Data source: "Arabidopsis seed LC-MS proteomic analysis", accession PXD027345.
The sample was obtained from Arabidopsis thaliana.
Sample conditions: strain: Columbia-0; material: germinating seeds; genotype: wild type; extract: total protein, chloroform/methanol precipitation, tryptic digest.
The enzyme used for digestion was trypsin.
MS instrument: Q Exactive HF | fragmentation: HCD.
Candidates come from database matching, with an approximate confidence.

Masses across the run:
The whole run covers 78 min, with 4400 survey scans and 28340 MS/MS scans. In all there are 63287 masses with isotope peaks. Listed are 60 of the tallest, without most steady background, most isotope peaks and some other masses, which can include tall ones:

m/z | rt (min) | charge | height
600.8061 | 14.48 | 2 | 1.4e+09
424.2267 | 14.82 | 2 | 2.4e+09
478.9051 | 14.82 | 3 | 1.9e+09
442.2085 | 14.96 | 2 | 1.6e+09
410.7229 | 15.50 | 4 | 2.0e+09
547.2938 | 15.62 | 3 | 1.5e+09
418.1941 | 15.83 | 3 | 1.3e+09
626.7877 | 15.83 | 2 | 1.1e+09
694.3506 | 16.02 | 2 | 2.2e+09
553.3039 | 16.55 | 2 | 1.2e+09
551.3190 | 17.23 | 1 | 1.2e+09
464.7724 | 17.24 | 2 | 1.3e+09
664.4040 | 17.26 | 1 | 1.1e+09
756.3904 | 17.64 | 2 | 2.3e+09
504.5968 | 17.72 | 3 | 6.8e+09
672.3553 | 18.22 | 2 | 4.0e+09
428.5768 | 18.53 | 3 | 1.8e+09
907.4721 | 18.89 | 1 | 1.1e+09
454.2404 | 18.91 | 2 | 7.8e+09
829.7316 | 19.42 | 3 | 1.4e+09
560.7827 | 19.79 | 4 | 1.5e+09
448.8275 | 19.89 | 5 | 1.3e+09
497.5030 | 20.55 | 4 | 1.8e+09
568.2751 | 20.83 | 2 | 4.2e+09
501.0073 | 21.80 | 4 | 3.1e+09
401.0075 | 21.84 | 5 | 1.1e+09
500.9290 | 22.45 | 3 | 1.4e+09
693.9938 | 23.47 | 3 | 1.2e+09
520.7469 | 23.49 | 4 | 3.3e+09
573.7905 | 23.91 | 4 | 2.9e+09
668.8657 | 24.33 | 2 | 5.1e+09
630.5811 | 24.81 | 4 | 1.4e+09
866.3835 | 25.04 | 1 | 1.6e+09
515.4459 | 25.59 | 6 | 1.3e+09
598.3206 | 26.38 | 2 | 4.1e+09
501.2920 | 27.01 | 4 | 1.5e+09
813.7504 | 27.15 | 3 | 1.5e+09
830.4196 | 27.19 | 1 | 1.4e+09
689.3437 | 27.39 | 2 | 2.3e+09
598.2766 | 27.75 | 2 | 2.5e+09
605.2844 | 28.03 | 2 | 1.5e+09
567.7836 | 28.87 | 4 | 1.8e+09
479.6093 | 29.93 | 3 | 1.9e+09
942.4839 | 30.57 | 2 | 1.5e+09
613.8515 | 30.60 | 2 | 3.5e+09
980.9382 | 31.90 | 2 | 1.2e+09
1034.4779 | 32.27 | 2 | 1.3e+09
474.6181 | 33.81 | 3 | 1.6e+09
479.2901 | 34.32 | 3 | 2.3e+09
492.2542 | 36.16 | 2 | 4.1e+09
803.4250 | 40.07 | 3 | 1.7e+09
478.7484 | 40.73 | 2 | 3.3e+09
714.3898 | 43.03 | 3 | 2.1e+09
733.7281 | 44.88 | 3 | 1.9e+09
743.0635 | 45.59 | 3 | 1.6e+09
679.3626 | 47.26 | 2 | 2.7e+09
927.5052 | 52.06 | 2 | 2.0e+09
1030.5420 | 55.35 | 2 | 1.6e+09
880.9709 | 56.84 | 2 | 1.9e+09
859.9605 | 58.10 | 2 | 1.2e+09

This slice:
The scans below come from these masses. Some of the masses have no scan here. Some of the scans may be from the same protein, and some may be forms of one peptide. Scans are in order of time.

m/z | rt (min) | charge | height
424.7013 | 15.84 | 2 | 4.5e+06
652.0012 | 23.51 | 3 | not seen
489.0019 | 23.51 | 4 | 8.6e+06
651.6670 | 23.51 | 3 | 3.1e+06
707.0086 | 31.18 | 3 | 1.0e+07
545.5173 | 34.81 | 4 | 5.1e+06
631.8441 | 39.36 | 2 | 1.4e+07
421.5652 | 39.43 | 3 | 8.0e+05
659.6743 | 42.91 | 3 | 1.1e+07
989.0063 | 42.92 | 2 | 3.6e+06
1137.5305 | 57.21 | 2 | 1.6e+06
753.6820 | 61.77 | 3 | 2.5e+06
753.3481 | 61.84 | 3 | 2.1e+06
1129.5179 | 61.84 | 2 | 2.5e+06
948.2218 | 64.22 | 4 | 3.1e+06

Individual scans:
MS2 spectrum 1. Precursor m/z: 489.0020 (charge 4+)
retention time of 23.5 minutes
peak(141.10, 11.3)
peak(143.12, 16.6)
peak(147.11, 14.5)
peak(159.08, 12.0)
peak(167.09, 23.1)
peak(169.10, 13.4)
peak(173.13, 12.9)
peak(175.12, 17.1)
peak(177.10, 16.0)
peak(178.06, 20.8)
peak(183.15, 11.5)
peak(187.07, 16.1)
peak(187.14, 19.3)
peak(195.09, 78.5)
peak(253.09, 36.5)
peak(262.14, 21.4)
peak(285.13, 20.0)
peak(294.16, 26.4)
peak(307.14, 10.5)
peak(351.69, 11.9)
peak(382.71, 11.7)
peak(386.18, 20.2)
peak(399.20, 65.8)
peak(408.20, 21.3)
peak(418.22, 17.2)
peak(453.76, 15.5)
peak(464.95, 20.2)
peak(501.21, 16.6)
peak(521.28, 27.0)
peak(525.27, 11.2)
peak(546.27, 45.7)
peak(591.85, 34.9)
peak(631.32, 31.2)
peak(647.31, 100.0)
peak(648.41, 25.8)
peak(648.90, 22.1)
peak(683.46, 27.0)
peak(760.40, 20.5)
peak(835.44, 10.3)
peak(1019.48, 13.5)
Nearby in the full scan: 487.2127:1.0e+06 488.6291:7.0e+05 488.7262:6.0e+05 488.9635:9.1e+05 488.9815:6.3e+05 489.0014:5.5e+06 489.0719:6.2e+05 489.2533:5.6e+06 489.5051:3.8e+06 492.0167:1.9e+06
Best match: GHVNLKDAVDGSITFHDK
Estimated confidence: 0.99
Could also be: nothing close
From: Malate synthase (MLS, Q9LZC3)
Marked peaks: 147.11 [y1]; 159.08 [internal-DA-CO]; 167.09 [a2]; 187.07 [internal-DA]; 195.09 [b2]; 253.09 [internal-HD]; 262.14 [y2]; 285.13 [internal-FH]; 294.16 [b3]; 382.71 [b7 2+]; 386.18 [internal-TFH]; 399.20 [y3]; 408.20 [b4]; 418.22 [b8 2+]; 501.21 [internal-TFHD]; 521.28 [b5]; 525.27 [b10 2+]; 546.27 [y4]; 647.31 [y5]; 760.40 [y6]; 835.44 [b8]; 1019.48 [y9]

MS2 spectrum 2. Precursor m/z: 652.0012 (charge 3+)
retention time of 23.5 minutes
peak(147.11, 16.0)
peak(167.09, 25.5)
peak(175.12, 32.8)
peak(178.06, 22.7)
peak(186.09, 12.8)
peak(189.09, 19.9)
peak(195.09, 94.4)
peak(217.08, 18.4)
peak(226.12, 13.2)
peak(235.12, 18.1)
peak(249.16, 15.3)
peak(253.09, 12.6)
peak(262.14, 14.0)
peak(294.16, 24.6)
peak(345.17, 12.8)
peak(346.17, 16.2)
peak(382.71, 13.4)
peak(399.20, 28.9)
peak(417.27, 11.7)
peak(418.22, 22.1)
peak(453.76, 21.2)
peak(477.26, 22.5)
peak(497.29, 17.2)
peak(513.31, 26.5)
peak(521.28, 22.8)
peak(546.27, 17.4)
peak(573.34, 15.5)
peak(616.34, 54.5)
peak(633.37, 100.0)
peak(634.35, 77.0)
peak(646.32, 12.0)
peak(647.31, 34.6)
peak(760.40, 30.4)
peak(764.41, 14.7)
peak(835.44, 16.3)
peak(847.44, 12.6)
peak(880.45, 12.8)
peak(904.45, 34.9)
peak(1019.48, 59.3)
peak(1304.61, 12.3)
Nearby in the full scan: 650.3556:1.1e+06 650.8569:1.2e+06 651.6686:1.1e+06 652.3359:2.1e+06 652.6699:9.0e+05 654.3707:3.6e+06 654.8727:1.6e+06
Best match: GHVNLKDAVDGSITFHDK via the M+1 peak
Estimated confidence: 0.99
Could also be: nothing close
From: Malate synthase (MLS, Q9LZC3)
Marked peaks: 147.11 [y1]; 167.09 [a2]; 195.09 [b2]; 253.09 [internal-HD]; 262.14 [y2]; 294.16 [b3]; 382.71 [b7 2+]; 399.20 [y3]; 418.22 [b8 2+]; 521.28 [b5]; 546.27 [y4]; 647.31 [y5]; 760.40 [y6]; 764.41 [b7]; 835.44 [b8]; 847.44 [y7]; 904.45 [y8]; 1019.48 [y9]; 1304.61 [y12]

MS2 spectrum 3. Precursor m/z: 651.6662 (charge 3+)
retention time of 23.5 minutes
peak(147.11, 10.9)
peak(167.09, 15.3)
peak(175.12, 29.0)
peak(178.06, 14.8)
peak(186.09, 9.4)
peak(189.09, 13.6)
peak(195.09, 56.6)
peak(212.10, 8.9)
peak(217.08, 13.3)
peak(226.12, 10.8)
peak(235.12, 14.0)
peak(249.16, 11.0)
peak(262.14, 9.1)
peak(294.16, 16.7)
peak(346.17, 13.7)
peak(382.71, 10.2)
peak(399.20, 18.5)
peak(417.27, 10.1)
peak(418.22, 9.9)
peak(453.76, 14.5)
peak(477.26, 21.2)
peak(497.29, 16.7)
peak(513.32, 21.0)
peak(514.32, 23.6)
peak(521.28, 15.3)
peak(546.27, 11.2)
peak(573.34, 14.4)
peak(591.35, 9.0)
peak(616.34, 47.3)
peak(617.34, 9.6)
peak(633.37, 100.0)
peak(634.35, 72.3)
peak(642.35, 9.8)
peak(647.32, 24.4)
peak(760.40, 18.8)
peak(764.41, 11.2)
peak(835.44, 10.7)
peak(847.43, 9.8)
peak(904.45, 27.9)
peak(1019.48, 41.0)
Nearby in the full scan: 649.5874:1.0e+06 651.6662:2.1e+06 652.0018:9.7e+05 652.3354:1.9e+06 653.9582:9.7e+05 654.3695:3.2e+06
The same neutral mass as scan 1, in a different charge state and at about the same time. Shared peaks include that scan's b8 2+, y1, y2, y3, y4, y5, y6 and y9.
Best match: GHVNLKDAVDGSITFHDK
Estimated confidence: 0.99
Could also be: nothing close
From: Malate synthase (MLS, Q9LZC3)
Marked peaks: 147.11 [y1]; 167.09 [a2]; 195.09 [b2]; 262.14 [y2]; 294.16 [b3]; 382.71 [b7 2+]; 399.20 [y3]; 418.22 [b8 2+]; 521.28 [b5]; 546.27 [y4]; 647.32 [y5]; 760.40 [y6]; 764.41 [b7]; 835.44 [b8]; 847.43 [y7]; 904.45 [y8]; 1019.48 [y9]

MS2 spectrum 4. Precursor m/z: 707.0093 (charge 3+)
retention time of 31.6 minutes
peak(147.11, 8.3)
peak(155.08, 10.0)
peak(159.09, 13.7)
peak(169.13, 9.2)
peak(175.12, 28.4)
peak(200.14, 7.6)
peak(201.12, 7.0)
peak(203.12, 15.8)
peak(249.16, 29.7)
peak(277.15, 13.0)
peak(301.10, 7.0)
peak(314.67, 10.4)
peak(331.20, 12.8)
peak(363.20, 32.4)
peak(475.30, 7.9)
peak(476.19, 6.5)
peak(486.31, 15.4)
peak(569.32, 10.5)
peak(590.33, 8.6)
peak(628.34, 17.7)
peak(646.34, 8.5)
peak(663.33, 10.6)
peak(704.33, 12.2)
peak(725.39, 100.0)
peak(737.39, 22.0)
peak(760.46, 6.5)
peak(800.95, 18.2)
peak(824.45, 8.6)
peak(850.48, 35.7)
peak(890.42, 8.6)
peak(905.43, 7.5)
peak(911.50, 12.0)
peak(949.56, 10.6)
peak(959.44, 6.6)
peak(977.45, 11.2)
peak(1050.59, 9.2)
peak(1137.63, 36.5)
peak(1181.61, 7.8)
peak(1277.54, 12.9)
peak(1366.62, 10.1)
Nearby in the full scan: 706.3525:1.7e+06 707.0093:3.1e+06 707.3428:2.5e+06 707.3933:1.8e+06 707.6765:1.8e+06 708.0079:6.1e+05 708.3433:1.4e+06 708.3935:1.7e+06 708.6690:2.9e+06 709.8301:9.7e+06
Best match: FIRDGDWSC[+57.0215]ASVPPAVADR
Estimated confidence: 0.90
Could also be: nothing close
From: Malate synthase (MLS, Q9LZC3)
Marked peaks: 159.09 [immonium W]; 175.12 [y1]; 314.67 [y6 2+]; 363.20 [y7 2+]; 628.34 [y6]; 704.33 [b6]; 725.39 [y7]; 890.42 [b7]; 911.50 [y9]; 959.44 [b8-H2O]; 977.45 [b8]; 1277.54 [b11-H2O]

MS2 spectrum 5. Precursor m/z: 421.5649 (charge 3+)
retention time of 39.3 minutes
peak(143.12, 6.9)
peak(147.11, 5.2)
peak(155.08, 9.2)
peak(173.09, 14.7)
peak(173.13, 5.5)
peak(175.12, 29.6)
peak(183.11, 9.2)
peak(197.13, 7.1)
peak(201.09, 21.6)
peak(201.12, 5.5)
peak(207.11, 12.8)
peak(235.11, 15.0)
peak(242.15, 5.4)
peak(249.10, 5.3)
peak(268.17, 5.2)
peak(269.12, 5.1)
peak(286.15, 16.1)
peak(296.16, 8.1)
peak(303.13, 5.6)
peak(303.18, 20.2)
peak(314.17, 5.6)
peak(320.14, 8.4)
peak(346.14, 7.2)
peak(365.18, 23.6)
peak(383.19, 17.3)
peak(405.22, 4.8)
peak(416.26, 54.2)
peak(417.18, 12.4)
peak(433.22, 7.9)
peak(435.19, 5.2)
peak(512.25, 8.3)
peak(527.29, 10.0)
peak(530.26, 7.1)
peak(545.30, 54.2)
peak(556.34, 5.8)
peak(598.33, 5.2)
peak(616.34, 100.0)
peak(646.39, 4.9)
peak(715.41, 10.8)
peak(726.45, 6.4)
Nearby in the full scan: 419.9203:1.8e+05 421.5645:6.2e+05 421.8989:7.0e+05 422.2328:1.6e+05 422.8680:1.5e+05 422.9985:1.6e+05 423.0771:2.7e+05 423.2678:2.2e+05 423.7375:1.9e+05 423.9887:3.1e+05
Best match: EALSFVAELQR
Estimated confidence: 0.99
Could also be: nothing close
From: Malate synthase (MLS, Q9LZC3)
Marked peaks: 173.09 [a2]; 173.13 [internal-LS-CO]; 175.12 [y1]; 183.11 [internal-LS-H2O]; 201.09 [b2]; 201.12 [internal-LS]; 207.11 [internal-SF-CO]; 235.11 [internal-SF]; 242.15 [internal-LQ]; 286.15 [y2-NH3]; 296.16 [b3-H2O]; 303.18 [y2]; 314.17 [b3]; 383.19 [b4-H2O]; 416.26 [y3]; 527.29 [y4-H2O]; 530.26 [b5-H2O]; 545.30 [y4]; 598.33 [y5-H2O]; 616.34 [y5]; 715.41 [y6]

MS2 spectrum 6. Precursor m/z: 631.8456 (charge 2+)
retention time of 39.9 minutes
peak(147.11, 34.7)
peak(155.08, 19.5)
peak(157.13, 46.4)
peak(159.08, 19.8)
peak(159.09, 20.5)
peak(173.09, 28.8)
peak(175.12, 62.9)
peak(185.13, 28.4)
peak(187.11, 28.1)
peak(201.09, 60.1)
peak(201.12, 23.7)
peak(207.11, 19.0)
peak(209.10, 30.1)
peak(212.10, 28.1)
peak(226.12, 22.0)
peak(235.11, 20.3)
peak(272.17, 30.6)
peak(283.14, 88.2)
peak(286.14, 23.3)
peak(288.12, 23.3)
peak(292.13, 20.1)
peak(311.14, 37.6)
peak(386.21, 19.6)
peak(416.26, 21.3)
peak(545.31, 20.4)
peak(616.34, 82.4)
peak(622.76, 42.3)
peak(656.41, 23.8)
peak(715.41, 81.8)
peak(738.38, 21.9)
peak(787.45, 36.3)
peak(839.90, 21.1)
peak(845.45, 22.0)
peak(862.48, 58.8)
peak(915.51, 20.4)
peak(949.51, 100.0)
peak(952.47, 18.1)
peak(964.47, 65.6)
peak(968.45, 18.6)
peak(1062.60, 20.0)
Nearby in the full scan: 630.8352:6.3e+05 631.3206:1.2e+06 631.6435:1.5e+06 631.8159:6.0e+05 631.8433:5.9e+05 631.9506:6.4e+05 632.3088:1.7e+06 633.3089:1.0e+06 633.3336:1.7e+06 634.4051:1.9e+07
Same neutral mass as scan 5, in a different charge state. Shared peaks include that scan's b2, y1, y3, y4, y5 and y6.
Best match: EALSFVAELQR
Estimated confidence: 0.99
Could also be: nothing close
From: Malate synthase (MLS, Q9LZC3)
Marked peaks: 173.09 [a2]; 175.12 [y1]; 201.09 [b2]; 416.26 [y3]; 545.31 [y4]; 616.34 [y5]; 715.41 [y6]; 845.45 [y7-NH3]; 862.48 [y7]; 949.51 [y8]; 1062.60 [y9]

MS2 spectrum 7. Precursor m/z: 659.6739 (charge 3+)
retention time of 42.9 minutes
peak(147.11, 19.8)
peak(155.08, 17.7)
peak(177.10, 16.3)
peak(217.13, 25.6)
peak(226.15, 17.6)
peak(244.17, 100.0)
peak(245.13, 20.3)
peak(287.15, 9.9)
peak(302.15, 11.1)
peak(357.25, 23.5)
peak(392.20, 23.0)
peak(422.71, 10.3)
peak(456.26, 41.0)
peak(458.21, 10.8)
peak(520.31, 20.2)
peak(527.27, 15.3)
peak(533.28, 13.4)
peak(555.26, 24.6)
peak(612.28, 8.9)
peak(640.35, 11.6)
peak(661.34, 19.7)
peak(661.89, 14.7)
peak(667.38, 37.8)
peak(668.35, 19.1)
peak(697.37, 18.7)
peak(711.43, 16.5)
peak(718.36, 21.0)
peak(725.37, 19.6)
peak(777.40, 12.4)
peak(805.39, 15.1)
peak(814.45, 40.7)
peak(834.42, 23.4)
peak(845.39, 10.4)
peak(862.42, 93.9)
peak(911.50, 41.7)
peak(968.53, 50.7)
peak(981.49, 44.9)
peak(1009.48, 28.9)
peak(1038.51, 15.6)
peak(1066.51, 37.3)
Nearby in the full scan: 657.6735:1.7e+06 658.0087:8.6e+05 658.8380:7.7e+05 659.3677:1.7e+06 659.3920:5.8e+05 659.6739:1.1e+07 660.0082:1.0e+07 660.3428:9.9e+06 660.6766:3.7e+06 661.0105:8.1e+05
Best match: FRQTQGSGFGPFFYLPK
Estimated confidence: 0.99
Could also be: nothing close
From: Malate synthase (MLS, Q9LZC3)
Marked peaks: 147.11 [y1]; 155.08 [internal-GP]; 217.13 [internal-PF-CO]; 226.15 [y2-H2O]; 244.17 [y2]; 245.13 [internal-PF]; 287.15 [b2-NH3]; 302.15 [internal-FGP]; 357.25 [y3]; 392.20 [internal-PFF]; 422.71 [b8-H2O 2+]; 456.26 [y7 2+]; 458.21 [internal-FFY]; 520.31 [y4]; 533.28 [b4]; 555.26 [internal-PFFY]; 661.34 [b5]; 667.38 [y5]; 668.35 [internal-PFFYL]; 718.36 [b6]; 777.40 [a7]; 805.39 [b7]; 814.45 [y6]; 834.42 [a8]; 845.39 [b8-NH3]; 862.42 [b8]; 911.50 [y7]; 968.53 [y8]; 981.49 [a9]; 1009.48 [b9]; 1038.51 [a10]; 1066.51 [b10]

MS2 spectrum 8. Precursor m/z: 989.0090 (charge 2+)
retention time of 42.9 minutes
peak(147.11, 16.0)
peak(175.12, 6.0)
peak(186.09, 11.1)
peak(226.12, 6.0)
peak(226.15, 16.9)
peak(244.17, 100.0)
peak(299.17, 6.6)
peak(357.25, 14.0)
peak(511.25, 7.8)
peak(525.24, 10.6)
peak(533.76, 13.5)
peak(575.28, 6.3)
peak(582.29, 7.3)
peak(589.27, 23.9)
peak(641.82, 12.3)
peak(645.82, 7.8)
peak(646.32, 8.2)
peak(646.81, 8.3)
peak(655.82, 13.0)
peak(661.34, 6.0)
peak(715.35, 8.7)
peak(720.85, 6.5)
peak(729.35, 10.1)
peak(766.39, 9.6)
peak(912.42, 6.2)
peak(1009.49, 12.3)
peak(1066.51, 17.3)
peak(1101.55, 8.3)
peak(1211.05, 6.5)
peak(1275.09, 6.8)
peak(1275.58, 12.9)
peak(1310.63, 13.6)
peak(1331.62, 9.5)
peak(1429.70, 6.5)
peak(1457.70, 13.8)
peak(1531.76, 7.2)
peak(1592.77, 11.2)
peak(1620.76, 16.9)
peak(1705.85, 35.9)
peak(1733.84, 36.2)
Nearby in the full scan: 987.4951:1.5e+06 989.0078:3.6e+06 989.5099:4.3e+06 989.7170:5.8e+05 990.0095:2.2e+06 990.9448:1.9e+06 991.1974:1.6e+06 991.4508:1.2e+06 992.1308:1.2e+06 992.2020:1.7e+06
Same neutral mass as scan 7, at another charge and at about the same time. Shared peaks include scan 7's b5, b9, b10, y1, y2 and y3.
Best match: FRQTQGSGFGPFFYLPK
Estimated confidence: 0.99
Could also be: nothing close
From: Malate synthase (MLS, Q9LZC3)
Marked peaks: 147.11 [y1]; 186.09 [internal-QG]; 226.15 [y2-H2O]; 244.17 [y2]; 357.25 [y3]; 525.24 [b10-NH3 2+]; 533.76 [b10 2+]; 582.29 [b11 2+]; 646.81 [b12-H2O 2+]; 655.82 [b12 2+]; 661.34 [b5]; 720.85 [b13-NH3 2+]; 729.35 [b13 2+]; 1009.49 [b9]; 1066.51 [b10]; 1310.63 [b12]; 1429.70 [a13]; 1457.70 [b13]; 1592.77 [a14]; 1620.76 [b14]; 1705.85 [a15]; 1733.84 [b15]

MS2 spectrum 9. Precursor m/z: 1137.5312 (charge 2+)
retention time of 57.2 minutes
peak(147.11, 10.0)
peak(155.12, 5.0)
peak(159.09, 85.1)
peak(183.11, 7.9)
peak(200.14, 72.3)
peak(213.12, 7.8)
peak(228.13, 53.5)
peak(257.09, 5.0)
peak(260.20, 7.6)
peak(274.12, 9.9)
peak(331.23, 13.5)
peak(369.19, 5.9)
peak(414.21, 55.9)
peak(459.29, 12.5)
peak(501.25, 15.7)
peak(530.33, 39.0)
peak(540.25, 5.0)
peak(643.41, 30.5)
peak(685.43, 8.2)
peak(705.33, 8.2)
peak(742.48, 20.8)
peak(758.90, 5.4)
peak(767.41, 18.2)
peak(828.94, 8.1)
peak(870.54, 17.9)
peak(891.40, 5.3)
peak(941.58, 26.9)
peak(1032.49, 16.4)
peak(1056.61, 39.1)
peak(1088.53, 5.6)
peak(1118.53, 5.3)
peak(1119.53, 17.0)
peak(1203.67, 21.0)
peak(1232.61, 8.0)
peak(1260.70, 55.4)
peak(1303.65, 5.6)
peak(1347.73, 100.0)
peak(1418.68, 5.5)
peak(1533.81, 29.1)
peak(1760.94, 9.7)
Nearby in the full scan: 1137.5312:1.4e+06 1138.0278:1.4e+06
Best match: VFM[+15.9949]ADFEDALSPSWENLMR
Estimated confidence: 0.80
Could also be: something else (0.20)
From: Malate synthase (MLS, Q9LZC3), if the peptide is right
Marked peaks: 159.09 [immonium W]; 1032.49 [y8]; 1119.53 [y9]; 1232.61 [y10]; 1303.65 [y11]; 1418.68 [y12]

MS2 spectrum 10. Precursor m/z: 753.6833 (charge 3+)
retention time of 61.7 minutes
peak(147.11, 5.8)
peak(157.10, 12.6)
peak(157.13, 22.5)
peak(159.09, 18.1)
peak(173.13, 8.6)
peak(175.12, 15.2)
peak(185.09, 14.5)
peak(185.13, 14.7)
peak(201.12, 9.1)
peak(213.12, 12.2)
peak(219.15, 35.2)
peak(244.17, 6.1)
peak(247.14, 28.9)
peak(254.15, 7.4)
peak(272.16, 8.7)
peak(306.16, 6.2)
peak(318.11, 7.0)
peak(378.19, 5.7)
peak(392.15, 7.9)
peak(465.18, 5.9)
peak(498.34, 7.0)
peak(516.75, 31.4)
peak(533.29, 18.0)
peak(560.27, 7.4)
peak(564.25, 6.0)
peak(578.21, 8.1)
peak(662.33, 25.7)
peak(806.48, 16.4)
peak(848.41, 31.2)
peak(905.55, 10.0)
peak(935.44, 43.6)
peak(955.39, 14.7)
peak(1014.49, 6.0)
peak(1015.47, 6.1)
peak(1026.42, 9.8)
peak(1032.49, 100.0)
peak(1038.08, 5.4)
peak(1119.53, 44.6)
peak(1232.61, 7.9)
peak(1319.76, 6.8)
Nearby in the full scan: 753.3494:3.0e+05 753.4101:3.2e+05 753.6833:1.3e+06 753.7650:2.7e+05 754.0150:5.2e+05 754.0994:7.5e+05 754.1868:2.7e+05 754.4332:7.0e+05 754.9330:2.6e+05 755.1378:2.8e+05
Best match: VFMADFEDALSPSWENLMR via the M+1 peak
Estimated confidence: 0.99
Could also be: nothing close
From: Malate synthase (MLS, Q9LZC3)
Marked peaks: 157.10 [internal-SP-CO]; 157.13 [internal-AL-CO]; 159.09 [immonium W]; 173.13 [internal-LS-CO]; 175.12 [y1]; 185.09 [internal-SP]; 185.13 [internal-AL]; 201.12 [internal-LS]; 219.15 [a2]; 247.14 [b2]; 254.15 [internal-ALS-H2O]; 272.16 [internal-ALS]; 306.16 [y2]; 318.11 [internal-MAD]; 378.19 [b3]; 392.15 [internal-DFE]; 465.18 [internal-FMAD]; 516.75 [y8 2+]; 533.29 [y4]; 560.27 [y9 2+]; 564.25 [b5]; 662.33 [y5]; 848.41 [y6]; 935.44 [y7]; 955.39 [b8]; 1014.49 [y8-H2O]; 1015.47 [y8-NH3]; 1026.42 [b9]; 1032.49 [y8]; 1119.53 [y9]; 1232.61 [y10]

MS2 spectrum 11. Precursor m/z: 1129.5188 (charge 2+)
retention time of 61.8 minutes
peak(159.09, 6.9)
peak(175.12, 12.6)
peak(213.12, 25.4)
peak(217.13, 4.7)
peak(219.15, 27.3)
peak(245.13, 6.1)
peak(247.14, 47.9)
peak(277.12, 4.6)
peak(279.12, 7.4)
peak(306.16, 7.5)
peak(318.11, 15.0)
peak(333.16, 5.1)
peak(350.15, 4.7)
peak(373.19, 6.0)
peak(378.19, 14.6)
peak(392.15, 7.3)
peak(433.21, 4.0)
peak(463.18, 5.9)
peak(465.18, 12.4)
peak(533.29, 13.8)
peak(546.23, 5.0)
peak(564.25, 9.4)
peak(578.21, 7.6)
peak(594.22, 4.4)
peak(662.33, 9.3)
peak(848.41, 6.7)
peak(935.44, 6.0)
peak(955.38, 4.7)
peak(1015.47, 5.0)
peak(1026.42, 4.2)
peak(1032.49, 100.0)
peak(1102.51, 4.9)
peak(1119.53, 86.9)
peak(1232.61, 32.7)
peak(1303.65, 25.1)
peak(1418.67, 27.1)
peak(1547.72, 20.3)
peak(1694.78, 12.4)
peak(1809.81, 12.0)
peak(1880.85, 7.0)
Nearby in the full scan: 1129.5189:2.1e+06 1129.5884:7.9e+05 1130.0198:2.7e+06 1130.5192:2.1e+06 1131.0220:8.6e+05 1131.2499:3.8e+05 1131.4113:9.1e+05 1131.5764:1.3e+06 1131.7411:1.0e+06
Best match: VFMADFEDALSPSWENLMR
Estimated confidence: 0.99
Could also be: nothing close
From: Malate synthase (MLS, Q9LZC3)
Marked peaks: 159.09 [immonium W]; 175.12 [y1]; 219.15 [a2]; 247.14 [b2]; 277.12 [internal-FE]; 279.12 [internal-FM]; 306.16 [y2]; 318.11 [internal-MAD]; 350.15 [internal-FMA]; 378.19 [b3]; 392.15 [internal-DFE]; 463.18 [internal-ADFE]; 465.18 [internal-FMAD]; 533.29 [y4]; 546.23 [b5-H2O]; 564.25 [b5]; 662.33 [y5]; 848.41 [y6]; 935.44 [y7]; 955.38 [b8]; 1015.47 [y8-NH3]; 1026.42 [b9]; 1032.49 [y8]; 1102.51 [y9-NH3]; 1119.53 [y9]; 1232.61 [y10]; 1303.65 [y11]; 1418.67 [y12]; 1547.72 [y13]; 1694.78 [y14]; 1809.81 [y15]; 1880.85 [y16]

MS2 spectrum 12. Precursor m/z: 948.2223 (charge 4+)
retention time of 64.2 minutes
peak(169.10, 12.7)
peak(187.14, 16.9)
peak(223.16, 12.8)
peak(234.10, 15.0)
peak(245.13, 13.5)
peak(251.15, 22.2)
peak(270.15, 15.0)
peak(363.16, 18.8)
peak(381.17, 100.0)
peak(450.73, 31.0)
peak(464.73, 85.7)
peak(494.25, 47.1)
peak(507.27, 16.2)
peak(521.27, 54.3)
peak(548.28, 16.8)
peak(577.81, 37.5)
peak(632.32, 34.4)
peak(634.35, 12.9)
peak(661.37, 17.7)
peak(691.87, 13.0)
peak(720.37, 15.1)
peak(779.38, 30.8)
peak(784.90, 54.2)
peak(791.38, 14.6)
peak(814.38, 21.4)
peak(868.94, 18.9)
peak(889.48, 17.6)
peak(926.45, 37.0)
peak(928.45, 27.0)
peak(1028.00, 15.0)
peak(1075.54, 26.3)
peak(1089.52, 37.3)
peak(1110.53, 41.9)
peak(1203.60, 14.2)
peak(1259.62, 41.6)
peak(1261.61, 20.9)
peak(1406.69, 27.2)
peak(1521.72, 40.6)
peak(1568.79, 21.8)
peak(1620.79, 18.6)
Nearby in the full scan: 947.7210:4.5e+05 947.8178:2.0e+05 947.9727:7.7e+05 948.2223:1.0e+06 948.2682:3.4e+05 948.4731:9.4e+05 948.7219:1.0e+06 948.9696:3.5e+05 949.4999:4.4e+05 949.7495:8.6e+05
Best match: GWHLPEAHILIDGEPATGC[+57.0215]LVDFGLYFFHNYAK via the M+2 peak
Estimated confidence: 0.99
Could also be: nothing close
From: Malate synthase (MLS, Q9LZC3)
Marked peaks: 169.10 [internal-PA]; 223.16 [internal-HL-CO]; 251.15 [internal-HL]; 270.15 [internal-PAT]; 363.16 [b3-H2O]; 381.17 [b3]; 464.73 [b8 2+]; 494.25 [b4]; 521.27 [b9 2+]; 548.28 [internal-PEAHI]; 577.81 [b10 2+]; 632.32 [y5]; 634.35 [b11 2+]; 661.37 [internal-PEAHIL]; 691.87 [b12 2+]; 720.37 [b13 2+]; 779.38 [y6]; 784.90 [b14 2+]; 791.38 [b7]; 868.94 [b16 2+]; 926.45 [y7]; 928.45 [b8]; 1028.00 [b19 2+]; 1089.52 [y8]; 1110.53 [y19 2+]; 1259.62 [y10]; 1406.69 [y11]; 1521.72 [y12]; 1568.79 [b14]; 1620.79 [y13]

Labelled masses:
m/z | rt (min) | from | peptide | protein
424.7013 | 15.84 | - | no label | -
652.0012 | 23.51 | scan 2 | GHVNLKDAVDGSITFHDK via the M+1 peak | MLS
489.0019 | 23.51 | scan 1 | GHVNLKDAVDGSITFHDK | MLS
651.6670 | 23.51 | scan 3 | GHVNLKDAVDGSITFHDK | MLS
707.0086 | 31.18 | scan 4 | FIRDGDWSC[+57.0215]ASVPPAVADR | MLS
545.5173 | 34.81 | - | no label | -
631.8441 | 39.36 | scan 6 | EALSFVAELQR | MLS
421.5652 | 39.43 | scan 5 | EALSFVAELQR | MLS
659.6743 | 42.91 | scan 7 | FRQTQGSGFGPFFYLPK | MLS
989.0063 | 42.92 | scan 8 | FRQTQGSGFGPFFYLPK | MLS
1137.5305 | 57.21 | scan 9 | VFM[+15.9949]ADFEDALSPSWENLMR (uncertain) | MLS, if the peptide is right
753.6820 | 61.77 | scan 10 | VFMADFEDALSPSWENLMR via the M+1 peak | MLS
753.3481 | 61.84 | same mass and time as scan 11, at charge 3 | VFMADFEDALSPSWENLMR | MLS
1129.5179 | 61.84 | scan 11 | VFMADFEDALSPSWENLMR | MLS
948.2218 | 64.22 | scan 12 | GWHLPEAHILIDGEPATGC[+57.0215]LVDFGLYFFHNYAK via the M+2 peak | MLS

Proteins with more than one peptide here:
- Scans 1, 2, 3, 4, 5, 6, 7, 8, 10, 11 and 12: 6 peptides of Malate synthase (MLS, Q9LZC3). These scans cover residues 38-48, 82-100, 123-159 and 180-229 of its 562 residues. Scan 9 may belong here too.